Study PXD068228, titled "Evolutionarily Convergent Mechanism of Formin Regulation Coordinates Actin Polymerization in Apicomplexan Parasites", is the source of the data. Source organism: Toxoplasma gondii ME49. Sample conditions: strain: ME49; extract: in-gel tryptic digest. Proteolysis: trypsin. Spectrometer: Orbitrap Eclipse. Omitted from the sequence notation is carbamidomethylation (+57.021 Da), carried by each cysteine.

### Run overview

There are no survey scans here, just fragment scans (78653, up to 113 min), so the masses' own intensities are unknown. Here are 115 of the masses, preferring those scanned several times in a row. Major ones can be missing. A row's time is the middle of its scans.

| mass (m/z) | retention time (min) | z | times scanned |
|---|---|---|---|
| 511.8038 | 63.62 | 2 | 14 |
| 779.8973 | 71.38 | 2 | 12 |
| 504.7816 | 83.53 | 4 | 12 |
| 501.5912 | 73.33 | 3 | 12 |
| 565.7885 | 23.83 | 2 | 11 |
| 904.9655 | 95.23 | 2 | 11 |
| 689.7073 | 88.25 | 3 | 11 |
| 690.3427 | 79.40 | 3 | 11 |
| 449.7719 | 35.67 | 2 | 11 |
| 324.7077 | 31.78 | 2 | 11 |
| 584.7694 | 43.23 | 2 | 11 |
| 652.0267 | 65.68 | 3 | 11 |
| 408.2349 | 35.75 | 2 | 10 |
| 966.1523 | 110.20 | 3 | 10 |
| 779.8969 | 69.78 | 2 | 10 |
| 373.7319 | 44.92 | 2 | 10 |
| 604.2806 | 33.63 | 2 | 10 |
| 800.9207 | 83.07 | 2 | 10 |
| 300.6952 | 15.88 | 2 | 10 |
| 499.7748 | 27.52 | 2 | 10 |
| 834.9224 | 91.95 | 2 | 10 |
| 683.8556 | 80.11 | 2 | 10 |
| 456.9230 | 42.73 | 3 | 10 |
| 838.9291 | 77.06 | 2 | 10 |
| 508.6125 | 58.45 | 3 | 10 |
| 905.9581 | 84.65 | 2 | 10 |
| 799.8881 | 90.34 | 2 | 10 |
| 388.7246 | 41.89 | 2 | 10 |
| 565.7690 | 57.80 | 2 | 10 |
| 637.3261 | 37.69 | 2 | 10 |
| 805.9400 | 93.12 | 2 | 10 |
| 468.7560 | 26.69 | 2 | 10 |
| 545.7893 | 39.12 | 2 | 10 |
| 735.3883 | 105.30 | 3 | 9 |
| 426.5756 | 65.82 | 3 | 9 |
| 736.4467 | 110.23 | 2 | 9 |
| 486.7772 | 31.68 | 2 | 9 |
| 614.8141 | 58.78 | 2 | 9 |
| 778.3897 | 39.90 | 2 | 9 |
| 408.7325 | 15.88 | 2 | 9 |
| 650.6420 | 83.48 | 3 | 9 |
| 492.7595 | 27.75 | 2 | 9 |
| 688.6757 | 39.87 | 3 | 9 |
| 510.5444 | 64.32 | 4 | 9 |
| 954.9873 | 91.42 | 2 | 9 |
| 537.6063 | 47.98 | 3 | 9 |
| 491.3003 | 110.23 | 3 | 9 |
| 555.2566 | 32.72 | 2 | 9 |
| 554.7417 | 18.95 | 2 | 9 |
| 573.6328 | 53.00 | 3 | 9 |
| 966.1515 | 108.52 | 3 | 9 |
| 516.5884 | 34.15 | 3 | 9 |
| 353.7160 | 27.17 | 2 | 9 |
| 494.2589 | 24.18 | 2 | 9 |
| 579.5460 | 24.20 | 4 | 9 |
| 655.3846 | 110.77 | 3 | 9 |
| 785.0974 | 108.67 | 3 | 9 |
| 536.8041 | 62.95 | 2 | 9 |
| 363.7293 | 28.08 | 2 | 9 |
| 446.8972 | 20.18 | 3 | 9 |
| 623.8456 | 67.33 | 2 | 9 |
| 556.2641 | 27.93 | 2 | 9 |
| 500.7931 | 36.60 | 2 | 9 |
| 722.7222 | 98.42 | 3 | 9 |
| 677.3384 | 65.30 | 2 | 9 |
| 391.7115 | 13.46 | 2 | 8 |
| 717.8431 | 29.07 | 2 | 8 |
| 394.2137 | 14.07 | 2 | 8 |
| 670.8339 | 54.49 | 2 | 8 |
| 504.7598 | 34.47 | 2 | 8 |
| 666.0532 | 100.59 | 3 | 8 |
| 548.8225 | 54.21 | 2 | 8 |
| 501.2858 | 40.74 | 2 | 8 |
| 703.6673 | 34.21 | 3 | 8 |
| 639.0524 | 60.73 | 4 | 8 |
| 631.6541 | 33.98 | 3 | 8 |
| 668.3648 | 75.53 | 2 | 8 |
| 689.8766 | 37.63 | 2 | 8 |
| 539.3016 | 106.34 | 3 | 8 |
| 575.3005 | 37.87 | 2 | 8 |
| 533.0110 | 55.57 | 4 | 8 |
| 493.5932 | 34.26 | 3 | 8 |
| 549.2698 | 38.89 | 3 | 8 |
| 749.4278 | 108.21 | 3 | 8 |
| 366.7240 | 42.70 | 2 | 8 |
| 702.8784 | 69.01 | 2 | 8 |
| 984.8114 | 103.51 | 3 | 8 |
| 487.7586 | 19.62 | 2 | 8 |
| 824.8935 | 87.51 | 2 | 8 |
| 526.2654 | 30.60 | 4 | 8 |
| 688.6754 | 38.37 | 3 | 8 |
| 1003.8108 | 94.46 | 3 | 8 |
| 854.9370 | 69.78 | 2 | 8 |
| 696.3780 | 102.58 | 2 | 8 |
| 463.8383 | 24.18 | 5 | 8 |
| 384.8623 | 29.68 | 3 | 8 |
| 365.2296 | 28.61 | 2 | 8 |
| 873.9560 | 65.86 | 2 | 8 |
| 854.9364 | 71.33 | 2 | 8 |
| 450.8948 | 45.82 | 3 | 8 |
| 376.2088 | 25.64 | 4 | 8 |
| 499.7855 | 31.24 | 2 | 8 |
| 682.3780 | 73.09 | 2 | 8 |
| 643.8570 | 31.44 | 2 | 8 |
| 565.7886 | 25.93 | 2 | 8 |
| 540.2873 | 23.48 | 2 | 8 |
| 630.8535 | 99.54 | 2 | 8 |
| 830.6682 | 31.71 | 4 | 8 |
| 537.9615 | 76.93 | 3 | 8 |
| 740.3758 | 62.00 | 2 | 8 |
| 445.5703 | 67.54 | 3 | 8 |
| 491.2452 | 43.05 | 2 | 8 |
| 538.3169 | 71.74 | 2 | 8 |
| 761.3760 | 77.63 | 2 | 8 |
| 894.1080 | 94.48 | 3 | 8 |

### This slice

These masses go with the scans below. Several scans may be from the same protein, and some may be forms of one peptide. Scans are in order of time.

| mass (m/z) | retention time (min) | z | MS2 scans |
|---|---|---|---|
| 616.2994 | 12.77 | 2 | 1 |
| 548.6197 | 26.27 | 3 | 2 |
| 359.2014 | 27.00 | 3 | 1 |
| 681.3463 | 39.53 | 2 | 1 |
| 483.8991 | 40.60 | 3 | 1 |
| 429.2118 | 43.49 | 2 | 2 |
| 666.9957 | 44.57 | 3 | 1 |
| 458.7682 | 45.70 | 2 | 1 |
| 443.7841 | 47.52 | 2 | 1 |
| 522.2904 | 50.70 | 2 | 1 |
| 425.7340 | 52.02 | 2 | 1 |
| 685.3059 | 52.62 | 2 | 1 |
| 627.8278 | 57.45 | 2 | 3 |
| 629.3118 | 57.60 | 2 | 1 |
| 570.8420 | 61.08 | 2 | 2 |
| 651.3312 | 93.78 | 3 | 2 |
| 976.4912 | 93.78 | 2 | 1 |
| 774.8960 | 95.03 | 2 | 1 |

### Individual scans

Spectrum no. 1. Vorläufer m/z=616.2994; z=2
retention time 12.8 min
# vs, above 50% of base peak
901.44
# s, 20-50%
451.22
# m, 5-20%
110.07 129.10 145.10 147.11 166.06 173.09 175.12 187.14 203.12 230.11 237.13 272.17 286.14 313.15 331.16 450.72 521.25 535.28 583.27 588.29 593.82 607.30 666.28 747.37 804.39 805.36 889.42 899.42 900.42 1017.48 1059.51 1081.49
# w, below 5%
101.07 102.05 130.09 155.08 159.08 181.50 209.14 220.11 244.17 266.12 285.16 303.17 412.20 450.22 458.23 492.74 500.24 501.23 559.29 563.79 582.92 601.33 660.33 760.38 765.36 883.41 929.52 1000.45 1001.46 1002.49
Ion assignments:
m/z 175.12: y1 +R
m/z 272.17: y2 +P
m/z 559.29: y5 +SAE
m/z 660.33: y6 +T
m/z 747.37: y7 +S
m/z 804.39: y8 +G
m/z 901.44: y9 +P
m/z 451.22: y9++
m/z 1002.49: y10 +T
m/z 1059.51: y11 +G
m/z 173.09: b2 +TA
m/z 230.11: b3 +G
m/z 331.16: b4 +T
m/z 492.74: y10-H2O++
m/z 521.25: y11-H2O++
m/z 155.08: b2-H2O
m/z 313.15: b4-H2O
m/z 145.10: a2
m/z 303.17: a4
m/z 607.30: precursor-H2O++
m/z 159.08: internal GT
m/z 501.23: internal PGSTSA
m/z 102.05: immonium E
Possible identities: {"TAGTPGSTSAEPR": "99%"}
From: ATP-dependent RNA helicase (TGME49_251480, S8EW15)

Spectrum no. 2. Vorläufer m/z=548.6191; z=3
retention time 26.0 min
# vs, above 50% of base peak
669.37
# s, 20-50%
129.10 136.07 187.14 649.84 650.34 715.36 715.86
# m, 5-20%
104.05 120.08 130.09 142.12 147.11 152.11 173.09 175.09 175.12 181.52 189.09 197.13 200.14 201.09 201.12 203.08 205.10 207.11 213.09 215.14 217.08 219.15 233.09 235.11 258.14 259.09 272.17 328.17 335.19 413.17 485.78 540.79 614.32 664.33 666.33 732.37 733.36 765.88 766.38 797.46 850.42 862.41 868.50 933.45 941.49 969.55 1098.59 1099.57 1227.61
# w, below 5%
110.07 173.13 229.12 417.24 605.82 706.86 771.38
Ion assignments:
m/z 175.12: y1 +R
m/z 272.17: y2 +P
m/z 669.37: y6
m/z 335.19: y6++
m/z 797.46: y7 +K
m/z 868.50: y8 +A
m/z 969.55: y9 +T
m/z 1098.59: y10 +E
m/z 614.32: y11++ +E
m/z 649.84: y12++ +A
m/z 715.36: y13++ +M
m/z 765.88: y14++ +T
m/z 215.14: b2 +LT
m/z 540.79: y10-H2O++
m/z 197.13: b2-H2O
m/z 328.17: b3-H2O
m/z 187.14: a2
m/z 173.09: internal TA
m/z 175.09: internal MA-CO
m/z 200.14: internal AK
m/z 201.09: internal AE
m/z 203.08: internal MA
m/z 205.10: internal TM-CO
m/z 233.09: internal TM
m/z 259.09: internal EE
m/z 104.05: immonium M
m/z 650.34: y12++ isotope
m/z 715.86: y13++ isotope
m/z 766.38: y14++ isotope
Possible identities: {"LTMAEETAKPQATPR": "99%"}
From: ATP-dependent RNA helicase (TGME49_251480, S8EW15)

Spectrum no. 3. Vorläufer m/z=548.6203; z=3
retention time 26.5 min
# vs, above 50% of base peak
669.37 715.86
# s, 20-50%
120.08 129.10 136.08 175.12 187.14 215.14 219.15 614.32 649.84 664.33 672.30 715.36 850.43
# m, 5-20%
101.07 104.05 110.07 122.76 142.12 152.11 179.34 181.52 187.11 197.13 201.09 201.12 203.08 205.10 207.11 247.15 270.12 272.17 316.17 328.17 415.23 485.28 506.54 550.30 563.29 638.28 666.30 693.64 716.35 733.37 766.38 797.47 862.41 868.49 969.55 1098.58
The same precursor as scan 2 and at about the same time. Shared peaks include that scan's y6, y7, y8, y9, y10, y11++, y12++ and y13++.
Ion assignments:
m/z 175.12: y1 +R
m/z 272.17: y2 +P
m/z 669.37: y6
m/z 797.47: y7 +K
m/z 868.49: y8 +A
m/z 969.55: y9 +T
m/z 485.28: y9++
m/z 1098.58: y10 +E
m/z 614.32: y11++ +E
m/z 649.84: y12++ +A
m/z 715.36: y13++ +M
m/z 215.14: b2 +LT
m/z 197.13: b2-H2O
m/z 328.17: b3-H2O
m/z 187.14: a2
m/z 201.09: internal AE
m/z 203.08: internal MA
m/z 101.07: immonium Q
m/z 104.05: immonium M
Possible identities: {"LTMAEETAKPQATPR": "99%"}
From: ATP-dependent RNA helicase (TGME49_251480, S8EW15)

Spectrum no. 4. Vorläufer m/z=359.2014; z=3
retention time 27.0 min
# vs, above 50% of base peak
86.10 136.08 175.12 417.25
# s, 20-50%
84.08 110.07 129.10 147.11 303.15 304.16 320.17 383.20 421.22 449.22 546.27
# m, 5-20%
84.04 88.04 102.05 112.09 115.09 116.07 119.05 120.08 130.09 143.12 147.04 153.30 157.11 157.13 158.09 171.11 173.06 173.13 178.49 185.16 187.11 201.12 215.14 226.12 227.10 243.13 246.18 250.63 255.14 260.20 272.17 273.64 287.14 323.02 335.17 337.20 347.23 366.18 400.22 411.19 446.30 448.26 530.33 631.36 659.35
Ion assignments:
m/z 175.12: y1 +R
m/z 304.16: y2 +E
m/z 417.25: y3 +L
m/z 530.33: y4 +L
m/z 320.17: b2 +YR
m/z 449.22: b3 +E
m/z 546.27: b4 +P
m/z 273.64: b4++
m/z 659.35: b5 +L
m/z 157.11: y1-H2O
m/z 158.09: y1-NH3
m/z 287.14: y2-NH3
m/z 400.22: y3-NH3
m/z 303.15: b2-NH3
m/z 421.22: a3
m/z 631.36: a5
m/z 215.14: internal LE-CO
m/z 227.10: internal EP
m/z 243.13: internal LE
m/z 383.20: internal REP
m/z 84.04: immonium E-H2O
m/z 86.10: immonium L/I
m/z 102.05: immonium E
m/z 112.09: immonium R-NH3
m/z 136.08: immonium Y
Possible identities: {"YREPLLER": "99%"}
From: ATP-dependent RNA helicase (TGME49_251480, S8EW15)

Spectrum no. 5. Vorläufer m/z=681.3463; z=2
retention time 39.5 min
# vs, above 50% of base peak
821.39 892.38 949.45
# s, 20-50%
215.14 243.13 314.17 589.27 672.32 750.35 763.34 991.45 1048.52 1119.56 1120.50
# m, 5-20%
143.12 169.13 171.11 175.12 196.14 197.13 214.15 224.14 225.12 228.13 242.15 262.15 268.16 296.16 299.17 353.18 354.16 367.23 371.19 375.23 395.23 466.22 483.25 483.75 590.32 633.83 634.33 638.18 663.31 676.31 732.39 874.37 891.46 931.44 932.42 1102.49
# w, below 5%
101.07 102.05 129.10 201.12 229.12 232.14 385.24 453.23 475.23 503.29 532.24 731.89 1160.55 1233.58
Ion assignments:
m/z 175.12: y1 +R
m/z 262.15: y2 +S
m/z 375.23: y3 +I
m/z 503.29: y4 +Q
m/z 590.32: y5 +S
m/z 750.35: y6 +C
m/z 821.39: y7 +A
m/z 949.45: y8 +Q
m/z 475.23: y8++
m/z 1048.52: y9 +V
m/z 1119.56: y10 +A
m/z 243.13: b2 +EL
m/z 314.17: b3 +A
m/z 931.44: y8-H2O
m/z 932.42: y8-NH3
m/z 466.22: y8-H2O++
m/z 225.12: b2-H2O
m/z 296.16: b3-H2O
m/z 395.23: b4-H2O
m/z 102.05: a1
m/z 215.14: a2
m/z 143.12: internal AV-CO
m/z 171.11: internal AV
m/z 201.12: internal IS
m/z 228.13: internal VQ
m/z 299.17: internal AVQ
m/z 101.07: immonium Q
Possible identities: {"ELAVQACSQISR": "99%"}
From: ATP-dependent RNA helicase (TGME49_251480, S8EW15)
Likely interfering peptide: QLEVESSPMEGR, charge 2, m/z 681.32; its peaks: y2 232.14, b2 242.15, b3 371.19, y5 589.27, y6 676.31, y7 763.34, y8 892.38, y9 991.45, y10 1120.50, y11 1233.58

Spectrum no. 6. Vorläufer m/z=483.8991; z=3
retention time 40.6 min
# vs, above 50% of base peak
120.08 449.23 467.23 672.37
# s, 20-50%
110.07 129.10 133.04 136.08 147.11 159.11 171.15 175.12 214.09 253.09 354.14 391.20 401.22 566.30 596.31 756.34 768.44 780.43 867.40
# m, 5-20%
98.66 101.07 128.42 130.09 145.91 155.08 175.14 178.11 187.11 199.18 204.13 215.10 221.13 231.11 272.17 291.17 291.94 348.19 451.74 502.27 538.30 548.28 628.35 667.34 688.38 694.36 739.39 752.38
Ion assignments:
m/z 147.11: y1 +K
m/z 204.13: y2 +G
m/z 291.17: y3 +S
m/z 348.19: y4 +G
m/z 449.23: y5 +T
m/z 596.31: y6 +F
m/z 756.34: y7 +C
m/z 253.09: b2 +HD
m/z 354.14: b3 +T
m/z 467.23: b4 +L
m/z 566.30: b5 +V
m/z 694.36: b6 +Q
m/z 129.10: y1-H2O
m/z 130.09: y1-NH3
m/z 187.11: y2-NH3
m/z 548.28: b5-H2O
m/z 538.30: a5
m/z 101.07: immonium Q
m/z 110.07: immonium H
m/z 120.08: immonium F
m/z 133.04: immonium C(cam)
Possible identities: {"HDTLVQCFTGSGK": "99%"}
From: ATP-dependent RNA helicase (TGME49_251480, S8EW15)

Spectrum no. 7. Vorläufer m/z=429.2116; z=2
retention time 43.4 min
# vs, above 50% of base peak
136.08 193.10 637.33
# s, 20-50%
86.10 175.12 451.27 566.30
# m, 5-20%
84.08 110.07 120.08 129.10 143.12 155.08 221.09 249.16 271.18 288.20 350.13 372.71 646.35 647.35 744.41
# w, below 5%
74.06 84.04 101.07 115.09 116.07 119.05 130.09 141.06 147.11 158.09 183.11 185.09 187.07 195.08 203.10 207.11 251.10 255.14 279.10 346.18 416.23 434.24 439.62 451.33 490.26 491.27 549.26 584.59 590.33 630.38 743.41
Ion assignments:
m/z 175.12: y1 +R
m/z 288.20: y2 +L
m/z 451.27: y3 +Y
m/z 566.30: y4 +D
m/z 637.33: y5 +A
m/z 221.09: b2 +GY
m/z 158.09: y1-NH3
m/z 271.18: y2-NH3
m/z 434.24: y3-NH3
m/z 549.26: y4-NH3
m/z 193.10: a2
m/z 187.07: internal AD
m/z 251.10: internal DY-CO
m/z 279.10: internal DY
m/z 350.13: internal YAD
m/z 86.10: immonium L/I
m/z 136.08: immonium Y
Possible identities: {"GYADYLR": "99%"}
From: ATP-dependent RNA helicase (TGME49_251480, S8EW15)

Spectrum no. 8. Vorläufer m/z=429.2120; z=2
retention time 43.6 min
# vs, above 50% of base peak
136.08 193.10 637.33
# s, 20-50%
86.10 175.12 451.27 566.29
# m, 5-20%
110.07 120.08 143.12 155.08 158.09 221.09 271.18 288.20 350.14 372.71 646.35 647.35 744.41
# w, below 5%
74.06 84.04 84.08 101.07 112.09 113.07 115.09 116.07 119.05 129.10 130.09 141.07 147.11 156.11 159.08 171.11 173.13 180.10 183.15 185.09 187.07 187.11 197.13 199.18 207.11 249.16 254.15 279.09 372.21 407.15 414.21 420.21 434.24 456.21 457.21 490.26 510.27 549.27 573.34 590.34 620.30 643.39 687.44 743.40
Same precursor as scan 7 and at about the same time. The peaks in common include that scan's b2, y1, y2, y3, y4 and y5.
Ion assignments:
m/z 175.12: y1 +R
m/z 288.20: y2 +L
m/z 451.27: y3 +Y
m/z 566.29: y4 +D
m/z 637.33: y5 +A
m/z 221.09: b2 +GY
m/z 407.15: b4 +AD
m/z 158.09: y1-NH3
m/z 271.18: y2-NH3
m/z 434.24: y3-NH3
m/z 549.27: y4-NH3
m/z 620.30: y5-NH3
m/z 193.10: a2
m/z 159.08: internal AD-CO
m/z 187.07: internal AD
m/z 350.14: internal YAD
m/z 86.10: immonium L/I
m/z 112.09: immonium R-NH3
m/z 136.08: immonium Y
Possible identities: {"GYADYLR": "99%"}
From: ATP-dependent RNA helicase (TGME49_251480, S8EW15)

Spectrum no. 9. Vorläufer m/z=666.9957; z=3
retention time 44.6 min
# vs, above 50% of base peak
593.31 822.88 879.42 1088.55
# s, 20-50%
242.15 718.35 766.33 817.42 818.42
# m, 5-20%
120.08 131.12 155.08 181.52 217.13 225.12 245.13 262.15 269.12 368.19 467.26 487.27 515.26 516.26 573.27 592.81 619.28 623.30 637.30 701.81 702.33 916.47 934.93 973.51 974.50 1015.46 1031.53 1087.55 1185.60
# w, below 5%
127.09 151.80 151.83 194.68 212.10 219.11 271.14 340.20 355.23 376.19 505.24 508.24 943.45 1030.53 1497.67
Ion assignments:
m/z 262.15: y2 +SR
m/z 637.30: y10++
m/z 701.81: y11++ +E
m/z 766.33: y12++ +E
m/z 822.88: y13++ +L
m/z 879.42: y14++ +I
m/z 943.45: y15++ +Q
m/z 242.15: b2 +LQ
m/z 355.23: b3 +I
m/z 245.13: y2-NH3
m/z 934.93: y15-NH3++
m/z 225.12: b2-NH3
Possible identities: {"LQILEEQNPEREEESR": "99%"}
From: ATP-dependent RNA helicase (TGME49_251480, S8EW15)
Likely interfering peptide: FPGGGVVVNESGGR, charge 2, m/z 666.34; its peaks: y4 376.19, b6 515.26, y6 619.28, y7 718.35, y8 817.42, y10 973.51, y11 1030.53, y12 1087.55

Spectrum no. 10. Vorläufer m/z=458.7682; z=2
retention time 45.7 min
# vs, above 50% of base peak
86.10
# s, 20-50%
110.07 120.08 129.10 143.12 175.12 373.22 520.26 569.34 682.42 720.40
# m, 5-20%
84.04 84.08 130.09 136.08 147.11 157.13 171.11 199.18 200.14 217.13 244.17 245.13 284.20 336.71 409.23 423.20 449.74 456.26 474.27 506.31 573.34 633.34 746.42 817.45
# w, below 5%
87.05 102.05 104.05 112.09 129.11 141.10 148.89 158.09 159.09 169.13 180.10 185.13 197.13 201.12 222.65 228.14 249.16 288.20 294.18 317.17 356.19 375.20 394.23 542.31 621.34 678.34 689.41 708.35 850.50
Ion assignments:
m/z 175.12: y1 +R
m/z 373.22: y3 +PT
m/z 520.26: y4 +M[Oxidation]
m/z 633.34: y5 +L
m/z 317.17: y5++
m/z 746.42: y6 +L
m/z 171.11: b2 +GL
m/z 284.20: b3 +L
m/z 158.09: y1-NH3
m/z 356.19: y3-NH3
m/z 456.26: y4-CH4SO
m/z 569.34: y5-CH4SO
m/z 682.42: y6-CH4SO
m/z 143.12: a2
m/z 86.10: immonium L/I
m/z 104.05: immonium M
m/z 112.09: immonium R-NH3
m/z 129.11: immonium R
Possible identities: {"GLLLM[Oxidation]PTR": "99%"}
From: ATP-dependent RNA helicase (TGME49_251480, S8EW15)

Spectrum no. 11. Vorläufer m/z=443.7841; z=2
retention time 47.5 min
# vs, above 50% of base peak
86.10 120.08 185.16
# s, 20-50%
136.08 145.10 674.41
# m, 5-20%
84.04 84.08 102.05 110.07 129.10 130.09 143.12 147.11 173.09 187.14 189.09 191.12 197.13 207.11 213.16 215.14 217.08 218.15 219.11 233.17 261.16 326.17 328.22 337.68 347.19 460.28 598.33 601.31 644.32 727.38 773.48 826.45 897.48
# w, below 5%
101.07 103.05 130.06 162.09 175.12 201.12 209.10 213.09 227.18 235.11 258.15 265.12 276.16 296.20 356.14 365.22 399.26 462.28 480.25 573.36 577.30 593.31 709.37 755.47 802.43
Ion assignments:
m/z 147.11: y1 +K
m/z 276.16: y2 +E
m/z 347.19: y3 +A
m/z 460.28: y4 +L
m/z 573.36: y5 +L
m/z 674.41: y6 +T
m/z 773.48: y7 +V
m/z 213.16: b2 +IV
m/z 129.10: y1-H2O
m/z 130.09: y1-NH3
m/z 258.15: y2-H2O
m/z 755.47: y7-H2O
m/z 296.20: b3-H2O
m/z 185.16: a2
m/z 328.22: internal TLL
m/z 399.26: internal TLLA
m/z 84.04: immonium E-H2O
m/z 84.08: immonium K-NH3
m/z 86.10: immonium L/I
m/z 102.05: immonium E
Possible identities: {"IVTLLAEK": "99%"}
From: ATP-dependent RNA helicase (TGME49_251480, S8EW15)
Likely interfering peptide: TALFAVEGVHASK, charge 3, m/z 443.91; its peaks: b2 173.09, y6 598.33, y7 727.38, y8 826.45, y9 897.48

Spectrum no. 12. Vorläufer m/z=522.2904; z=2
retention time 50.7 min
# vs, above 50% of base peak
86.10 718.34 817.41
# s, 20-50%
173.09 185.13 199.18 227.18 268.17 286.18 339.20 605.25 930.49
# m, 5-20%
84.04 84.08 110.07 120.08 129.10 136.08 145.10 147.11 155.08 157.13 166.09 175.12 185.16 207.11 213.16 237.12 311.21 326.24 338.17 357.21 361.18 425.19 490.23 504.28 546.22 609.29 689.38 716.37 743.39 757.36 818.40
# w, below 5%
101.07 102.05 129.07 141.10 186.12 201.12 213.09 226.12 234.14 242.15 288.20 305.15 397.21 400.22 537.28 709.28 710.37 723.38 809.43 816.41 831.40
Ion assignments:
m/z 175.12: y1 +R
m/z 361.18: y3 +AD
m/z 490.23: y4 +E
m/z 605.25: y5 +D
m/z 718.34: y6 +I
m/z 817.41: y7 +V
m/z 930.49: y8 +L
m/z 227.18: b2 +IL
m/z 326.24: b3 +V
m/z 199.18: a2
m/z 185.16: internal LV-CO
m/z 213.16: internal LV
m/z 84.04: immonium E-H2O
m/z 86.10: immonium L/I
m/z 102.05: immonium E
Possible identities: {"ILVIDEADR": "35%", "LLVLDEADR": "30%", "IIVLDEADR": "30%"}
From: ATP-dependent RNA helicase (TGME49_251480, S8EW15)

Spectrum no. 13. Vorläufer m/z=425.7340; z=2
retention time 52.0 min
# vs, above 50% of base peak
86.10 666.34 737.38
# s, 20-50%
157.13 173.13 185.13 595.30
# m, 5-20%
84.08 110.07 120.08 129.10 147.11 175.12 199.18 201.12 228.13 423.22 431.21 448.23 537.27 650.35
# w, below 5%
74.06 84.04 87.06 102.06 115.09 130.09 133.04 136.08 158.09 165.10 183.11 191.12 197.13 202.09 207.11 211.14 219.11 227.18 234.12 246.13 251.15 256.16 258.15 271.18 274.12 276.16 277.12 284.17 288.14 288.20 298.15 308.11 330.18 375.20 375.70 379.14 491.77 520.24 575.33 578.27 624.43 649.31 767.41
Ion assignments:
m/z 175.12: y1 +R
m/z 288.20: y2 +L
m/z 448.23: y3 +C
m/z 595.30: y4 +F
m/z 298.15: y4++
m/z 666.34: y5 +A
m/z 737.38: y6 +A
m/z 185.13: b2 +LA
m/z 256.16: b3 +A
m/z 158.09: y1-NH3
m/z 271.18: y2-NH3
m/z 431.21: y3-NH3
m/z 578.27: y4-NH3
m/z 649.31: y5-NH3
m/z 157.13: a2
m/z 191.12: internal AF-CO
m/z 219.11: internal AF
m/z 246.13: internal CL-CO
m/z 274.12: internal CL
m/z 308.11: internal FC
m/z 379.14: internal AFC
m/z 86.10: immonium L/I
m/z 120.08: immonium F
m/z 133.04: immonium C(cam)
Possible identities: {"LAAFCLR": "99%"}
From: ATP-dependent RNA helicase (TGME49_251480, S8EW15)

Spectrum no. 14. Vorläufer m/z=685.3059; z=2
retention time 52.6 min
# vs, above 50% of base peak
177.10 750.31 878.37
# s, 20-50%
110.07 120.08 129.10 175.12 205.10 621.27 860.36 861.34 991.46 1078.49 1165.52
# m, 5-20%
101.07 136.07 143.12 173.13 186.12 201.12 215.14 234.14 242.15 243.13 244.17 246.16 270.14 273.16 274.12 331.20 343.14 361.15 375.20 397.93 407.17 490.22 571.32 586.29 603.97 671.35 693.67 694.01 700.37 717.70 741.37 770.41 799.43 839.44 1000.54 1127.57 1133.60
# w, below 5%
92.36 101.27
Ion assignments:
m/z 175.12: y1 +R
m/z 246.16: y2 +A
m/z 375.20: y3 +E
m/z 490.22: y4 +D
m/z 621.27: y5 +M
m/z 750.31: y6 +E
m/z 878.37: y7 +Q
m/z 991.46: y8 +L
m/z 1078.49: y9 +S
m/z 1165.52: y10 +S
m/z 205.10: b2 +GF
m/z 860.36: y7-H2O
m/z 861.34: y7-NH3
m/z 274.12: b3-H2O
m/z 361.15: b4-H2O
m/z 177.10: a2
m/z 173.13: internal SL-CO
m/z 201.12: internal SL
m/z 242.15: internal LQ
m/z 101.07: immonium Q
m/z 120.08: immonium F
Possible identities: {"GFSSLQEMDEAR": "99%"}
From: ATP-dependent RNA helicase (TGME49_251480, S8EW15)

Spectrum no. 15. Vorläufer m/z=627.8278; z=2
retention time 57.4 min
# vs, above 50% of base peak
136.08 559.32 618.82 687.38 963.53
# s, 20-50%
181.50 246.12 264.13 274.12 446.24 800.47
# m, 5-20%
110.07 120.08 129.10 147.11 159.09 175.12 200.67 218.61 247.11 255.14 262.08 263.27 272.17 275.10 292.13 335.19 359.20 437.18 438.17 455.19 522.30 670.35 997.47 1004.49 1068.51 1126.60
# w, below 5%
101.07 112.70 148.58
Ion assignments:
m/z 175.12: y1 +R
m/z 272.17: y2 +P
m/z 359.20: y3 +S
m/z 446.24: y4 +S
m/z 559.32: y5 +L
m/z 687.38: y6 +Q
m/z 800.47: y7 +L
m/z 963.53: y8 +Y
m/z 1126.60: y9 +Y
m/z 292.13: b2 +QY
m/z 455.19: b3 +Y
m/z 255.14: y2-NH3
m/z 670.35: y6-NH3
m/z 335.19: y6-H2O++
m/z 274.12: b2-H2O
m/z 275.10: b2-NH3
m/z 438.17: b3-NH3
m/z 101.07: a1
m/z 264.13: a2
m/z 618.82: precursor-H2O++
m/z 136.08: immonium Y
Possible identities: {"QYYLQLSSPR": "99%"}
From: ATP-dependent RNA helicase (TGME49_251480, S8EW15)

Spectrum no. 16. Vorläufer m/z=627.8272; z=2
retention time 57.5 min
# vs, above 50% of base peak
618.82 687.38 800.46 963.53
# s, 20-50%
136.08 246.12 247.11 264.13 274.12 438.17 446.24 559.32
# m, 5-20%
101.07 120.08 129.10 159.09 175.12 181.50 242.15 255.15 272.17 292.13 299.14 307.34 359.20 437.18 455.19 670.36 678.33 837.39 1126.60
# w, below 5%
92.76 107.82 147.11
Same precursor as scan 15 and at about the same time. The peaks in common include that scan's y2, y3, y4, y5, y6, y7, y8 and y9.
Ion assignments:
m/z 175.12: y1 +R
m/z 272.17: y2 +P
m/z 359.20: y3 +S
m/z 446.24: y4 +S
m/z 559.32: y5 +L
m/z 687.38: y6 +Q
m/z 800.46: y7 +L
m/z 963.53: y8 +Y
m/z 1126.60: y9 +Y
m/z 292.13: b2 +QY
m/z 455.19: b3 +Y
m/z 255.15: y2-NH3
m/z 670.36: y6-NH3
m/z 274.12: b2-H2O
m/z 437.18: b3-H2O
m/z 438.17: b3-NH3
m/z 678.33: b5-H2O
m/z 101.07: a1
m/z 264.13: a2
m/z 618.82: precursor-H2O++
m/z 242.15: internal LQ
m/z 136.08: immonium Y
Possible identities: {"QYYLQLSSPR": "99%"}
From: ATP-dependent RNA helicase (TGME49_251480, S8EW15)

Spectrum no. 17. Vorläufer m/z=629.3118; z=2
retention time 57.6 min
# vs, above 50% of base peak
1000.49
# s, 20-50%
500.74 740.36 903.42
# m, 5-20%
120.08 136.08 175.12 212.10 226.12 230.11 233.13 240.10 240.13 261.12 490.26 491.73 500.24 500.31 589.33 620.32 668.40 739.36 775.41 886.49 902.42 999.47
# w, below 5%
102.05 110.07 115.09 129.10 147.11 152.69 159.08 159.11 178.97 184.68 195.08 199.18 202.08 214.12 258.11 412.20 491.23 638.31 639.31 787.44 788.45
Ion assignments:
m/z 175.12: y1 +R
m/z 638.31: y5
m/z 739.36: y6 +T
m/z 902.42: y7 +Y
m/z 999.47: y8 +P
m/z 500.24: y8++
m/z 159.08: b2 +AS
m/z 491.23: y8-H2O++
m/z 240.13: b3-H2O
m/z 120.08: immonium F
m/z 136.08: immonium Y
m/z 491.73: y8-H2O++ isotope
m/z 500.74: y8++ isotope
m/z 639.31: y5 isotope
m/z 740.36: y6 isotope
m/z 903.42: y7 isotope
Possible identities: {"ASVPYTCGVFR picked at isotope +1": "90%"}

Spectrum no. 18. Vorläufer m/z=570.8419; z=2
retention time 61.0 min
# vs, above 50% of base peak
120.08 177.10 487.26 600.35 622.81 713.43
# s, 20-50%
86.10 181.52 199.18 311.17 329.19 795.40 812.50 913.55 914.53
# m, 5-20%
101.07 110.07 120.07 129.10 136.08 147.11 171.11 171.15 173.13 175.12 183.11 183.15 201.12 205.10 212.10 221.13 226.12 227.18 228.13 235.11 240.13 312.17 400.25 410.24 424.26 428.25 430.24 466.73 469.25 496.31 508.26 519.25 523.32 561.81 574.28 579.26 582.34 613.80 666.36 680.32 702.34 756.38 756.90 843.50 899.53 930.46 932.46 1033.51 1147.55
Ion assignments:
m/z 175.12: y1 +R
m/z 430.24: y4 +TPG
m/z 487.26: y5 +G
m/z 600.35: y6 +L
m/z 713.43: y7 +L
m/z 913.55: y9 +TV
m/z 228.13: b3 +AGV
m/z 329.19: b4 +T
m/z 428.25: b5 +V
m/z 312.17: y3-NH3
m/z 469.25: y5-H2O
m/z 582.34: y6-H2O
m/z 311.17: b4-H2O
m/z 410.24: b5-H2O
m/z 523.32: b6-H2O
m/z 101.07: a2
m/z 400.25: a5
m/z 171.11: internal LG
m/z 173.13: internal VT-CO
m/z 183.11: internal VT-H2O
m/z 199.18: internal LL-CO
m/z 201.12: internal VT
m/z 227.18: internal LL
m/z 86.10: immonium L/I
Possible identities: {"AGVTVLLGTPGR": "99%"}
From: ATP-dependent RNA helicase (TGME49_251480, S8EW15)

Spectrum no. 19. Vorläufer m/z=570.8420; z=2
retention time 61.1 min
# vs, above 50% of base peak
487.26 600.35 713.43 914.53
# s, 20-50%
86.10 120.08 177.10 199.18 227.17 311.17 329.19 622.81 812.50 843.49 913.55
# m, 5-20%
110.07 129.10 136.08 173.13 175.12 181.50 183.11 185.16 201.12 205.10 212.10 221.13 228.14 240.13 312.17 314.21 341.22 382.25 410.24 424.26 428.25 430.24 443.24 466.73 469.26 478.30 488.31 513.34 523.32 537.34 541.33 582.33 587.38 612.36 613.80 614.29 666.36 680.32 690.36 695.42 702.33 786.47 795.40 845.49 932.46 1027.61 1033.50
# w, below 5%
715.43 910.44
The same precursor as scan 18 and at about the same time. The peaks in common include scan 18's b3, b5, y1, y4, y5, y6, y7 and y9.
Ion assignments:
m/z 175.12: y1 +R
m/z 329.19: y3 +PG
m/z 430.24: y4 +T
m/z 487.26: y5 +G
m/z 600.35: y6 +L
m/z 713.43: y7 +L
m/z 913.55: y9 +TV
m/z 228.14: b3 +AGV
m/z 428.25: b5 +TV
m/z 541.33: b6 +L
m/z 312.17: y3-NH3
m/z 469.26: y5-H2O
m/z 582.33: y6-H2O
m/z 695.42: y7-H2O
m/z 311.17: b4-H2O
m/z 410.24: b5-H2O
m/z 523.32: b6-H2O
m/z 513.34: a6
m/z 173.13: internal VT-CO
m/z 183.11: internal VT-H2O
m/z 199.18: internal LL-CO
m/z 201.12: internal VT
m/z 227.17: internal LL
m/z 314.21: internal TVL
m/z 86.10: immonium L/I
Possible identities: {"AGVTVLLGTPGR": "99%"}
From: ATP-dependent RNA helicase (TGME49_251480, S8EW15)

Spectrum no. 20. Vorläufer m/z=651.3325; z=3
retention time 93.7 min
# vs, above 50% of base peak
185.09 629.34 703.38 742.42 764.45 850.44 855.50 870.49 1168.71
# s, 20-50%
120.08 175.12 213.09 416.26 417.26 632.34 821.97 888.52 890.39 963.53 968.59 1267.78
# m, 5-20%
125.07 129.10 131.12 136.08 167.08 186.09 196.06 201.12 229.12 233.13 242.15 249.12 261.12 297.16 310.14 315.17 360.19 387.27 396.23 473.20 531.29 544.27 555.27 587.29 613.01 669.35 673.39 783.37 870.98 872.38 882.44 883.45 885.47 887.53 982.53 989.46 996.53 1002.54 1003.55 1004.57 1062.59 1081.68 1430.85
Ion assignments:
m/z 175.12: y1 +R
m/z 416.26: y4 +VAA
m/z 531.29: y5 +D
m/z 632.34: y6 +T
m/z 703.38: y7 +A
m/z 850.44: y8 +F
m/z 963.53: y9 +L
m/z 1062.59: y10 +V
m/z 890.39: b9
m/z 989.46: b10 +V
m/z 872.38: b9-H2O
m/z 249.12: a2
m/z 242.15: internal AAV
m/z 297.16: internal PGAA
m/z 396.23: internal PGAAV
m/z 120.08: immonium F
Possible identities: {"EFSETPGAAVLFATDVAAR": "90%"}
From: ATP-dependent RNA helicase (TGME49_251480, S8EW15)

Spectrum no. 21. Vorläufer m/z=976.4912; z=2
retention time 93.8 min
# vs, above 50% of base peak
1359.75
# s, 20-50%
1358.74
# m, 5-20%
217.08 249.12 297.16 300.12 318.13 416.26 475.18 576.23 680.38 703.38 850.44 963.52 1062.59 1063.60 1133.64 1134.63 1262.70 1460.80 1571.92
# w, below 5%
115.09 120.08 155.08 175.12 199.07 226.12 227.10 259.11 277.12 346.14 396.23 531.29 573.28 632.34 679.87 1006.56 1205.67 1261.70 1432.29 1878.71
Same neutral mass as scan 20, in a different charge state and at about the same time. Shared peaks include scan 20's y1, y4, y5, y6, y7, y8, y9 and y10.
Ion assignments:
m/z 175.12: y1 +R
m/z 416.26: y4 +VAA
m/z 531.29: y5 +D
m/z 632.34: y6 +T
m/z 703.38: y7 +A
m/z 850.44: y8 +F
m/z 963.52: y9 +L
m/z 1062.59: y10 +V
m/z 1133.64: y11 +A
m/z 1261.70: y13 +GA
m/z 1358.74: y14 +P
m/z 679.87: y14++
m/z 277.12: b2 +EF
m/z 259.11: b2-H2O
m/z 346.14: b3-H2O
m/z 475.18: b4-H2O
m/z 576.23: b5-H2O
m/z 249.12: a2
m/z 155.08: internal PG
m/z 199.07: internal SE-H2O
m/z 217.08: internal SE
m/z 226.12: internal PGA
m/z 297.16: internal PGAA
m/z 300.12: internal SET-H2O
m/z 318.13: internal SET
m/z 396.23: internal PGAAV
m/z 120.08: immonium F
m/z 1134.63: y11 isotope
Possible identities: {"EFSETPGAAVLFATDVAAR": "99%"}
From: ATP-dependent RNA helicase (TGME49_251480, S8EW15)

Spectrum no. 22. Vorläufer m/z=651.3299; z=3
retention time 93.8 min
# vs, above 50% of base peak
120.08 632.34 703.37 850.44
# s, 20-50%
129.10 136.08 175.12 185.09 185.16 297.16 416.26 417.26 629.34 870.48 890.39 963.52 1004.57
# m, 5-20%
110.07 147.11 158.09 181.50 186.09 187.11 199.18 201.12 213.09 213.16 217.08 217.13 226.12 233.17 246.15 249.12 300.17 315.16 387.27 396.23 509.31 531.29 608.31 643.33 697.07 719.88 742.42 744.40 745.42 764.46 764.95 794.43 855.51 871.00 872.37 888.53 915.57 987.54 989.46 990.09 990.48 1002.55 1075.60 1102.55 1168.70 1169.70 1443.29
Same neutral mass as scan 21, in a different charge state and at about the same time. The peaks in common include scan 21's y1, y4, y5, y6, y7, y8 and y9.
Ion assignments:
m/z 175.12: y1 +R
m/z 246.15: y2 +A
m/z 416.26: y4 +VA
m/z 531.29: y5 +D
m/z 632.34: y6 +T
m/z 703.37: y7 +A
m/z 850.44: y8 +F
m/z 963.52: y9 +L
m/z 890.39: b9
m/z 989.46: b10 +V
m/z 1102.55: b11 +L
m/z 158.09: y1-NH3
m/z 300.17: y3-NH3
m/z 872.37: b9-H2O
m/z 249.12: a2
m/z 185.16: internal VL-CO
m/z 213.16: internal VL
m/z 217.08: internal SE
m/z 226.12: internal PGA
m/z 297.16: internal PGAA
m/z 396.23: internal PGAAV
m/z 509.31: internal PGAAVL
m/z 120.08: immonium F
Possible identities: {"EFSETPGAAVLFATDVAAR": "99%"}
From: ATP-dependent RNA helicase (TGME49_251480, S8EW15)

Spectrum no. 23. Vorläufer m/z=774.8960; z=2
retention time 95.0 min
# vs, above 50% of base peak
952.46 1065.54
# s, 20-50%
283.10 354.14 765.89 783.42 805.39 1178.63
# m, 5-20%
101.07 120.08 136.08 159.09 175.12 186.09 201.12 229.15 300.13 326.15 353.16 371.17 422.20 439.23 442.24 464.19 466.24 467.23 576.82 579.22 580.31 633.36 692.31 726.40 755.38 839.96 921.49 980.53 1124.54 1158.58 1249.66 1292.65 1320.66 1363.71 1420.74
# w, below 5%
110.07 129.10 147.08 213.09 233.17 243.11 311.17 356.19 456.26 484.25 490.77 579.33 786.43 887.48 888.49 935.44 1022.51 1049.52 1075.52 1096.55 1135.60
Ion assignments:
m/z 175.12: y1 +R
m/z 464.19: y3 +CE
m/z 579.22: y4 +D
m/z 692.31: y5 +L
m/z 805.39: y6 +L
m/z 952.46: y7 +F
m/z 1065.54: y8 +I
m/z 1178.63: y9 +L
m/z 1249.66: y10 +A
m/z 1363.71: y11 +N
m/z 1420.74: y12 +G
m/z 186.09: b2 +QG
m/z 300.13: b3 +N
m/z 371.17: b4 +A
m/z 484.25: b5 +L
m/z 935.44: y7-NH3
m/z 283.10: b3-NH3
m/z 353.16: b4-H2O
m/z 354.14: b4-NH3
m/z 466.24: b5-H2O
m/z 467.23: b5-NH3
m/z 579.33: b6-H2O
m/z 580.31: b6-NH3
m/z 726.40: b7-H2O
m/z 101.07: a1
m/z 456.26: a5
m/z 765.89: precursor-H2O++
m/z 243.11: internal GNA
m/z 356.19: internal GNAL
m/z 120.08: immonium F
Possible identities: {"QGNALIFLLDCER": "99%"}
From: ATP-dependent RNA helicase (TGME49_251480, S8EW15)

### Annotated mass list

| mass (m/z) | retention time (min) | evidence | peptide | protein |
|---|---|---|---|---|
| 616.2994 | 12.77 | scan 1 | TAGTPGSTSAEPR | ATP-dependent RNA helicase (S8EW15) |
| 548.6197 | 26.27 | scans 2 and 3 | LTMAEETAKPQATPR | ATP-dependent RNA helicase (S8EW15) |
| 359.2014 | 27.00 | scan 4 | YREPLLER | ATP-dependent RNA helicase (S8EW15) |
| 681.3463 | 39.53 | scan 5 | ELAVQACSQISR | ATP-dependent RNA helicase (S8EW15) |
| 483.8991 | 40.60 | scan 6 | HDTLVQCFTGSGK | ATP-dependent RNA helicase (S8EW15) |
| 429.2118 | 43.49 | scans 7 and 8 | GYADYLR | ATP-dependent RNA helicase (S8EW15) |
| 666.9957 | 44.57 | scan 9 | LQILEEQNPEREEESR | ATP-dependent RNA helicase (S8EW15) |
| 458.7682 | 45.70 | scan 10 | GLLLM[Oxidation]PTR | ATP-dependent RNA helicase (S8EW15) |
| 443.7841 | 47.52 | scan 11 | IVTLLAEK | ATP-dependent RNA helicase (S8EW15) |
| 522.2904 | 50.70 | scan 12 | ILVIDEADR (I or L uncertain) | ATP-dependent RNA helicase (S8EW15) |
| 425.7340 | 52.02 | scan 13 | LAAFCLR | ATP-dependent RNA helicase (S8EW15) |
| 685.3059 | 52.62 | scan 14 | GFSSLQEMDEAR | ATP-dependent RNA helicase (S8EW15) |
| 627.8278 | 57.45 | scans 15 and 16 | QYYLQLSSPR | ATP-dependent RNA helicase (S8EW15) |
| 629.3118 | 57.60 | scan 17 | ASVPYTCGVFR picked at isotope +1 | - |
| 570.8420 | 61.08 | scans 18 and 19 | AGVTVLLGTPGR | ATP-dependent RNA helicase (S8EW15) |
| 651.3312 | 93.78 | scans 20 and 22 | EFSETPGAAVLFATDVAAR | ATP-dependent RNA helicase (S8EW15) |
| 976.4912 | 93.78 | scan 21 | EFSETPGAAVLFATDVAAR | ATP-dependent RNA helicase (S8EW15) |
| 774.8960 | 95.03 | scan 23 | QGNALIFLLDCER | ATP-dependent RNA helicase (S8EW15) |

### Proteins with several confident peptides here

- Scans 1, 2, 3, 4, 5, 6, 7, 8, 9, 10, 11, 12, 13, 14, 15, 16, 18, 19, 20, 21, 22 and 23: 16 peptides of ATP-dependent RNA helicase (TGME49_251480, S8EW15). These scans cover residues 94-106, 243-255, 286-305, 333-344, 362-370, 383-390, 402-417, 490-496, 507-514, 517-531, 577-586, 736-754, 789-808 and 811-822 of its 1106 residues.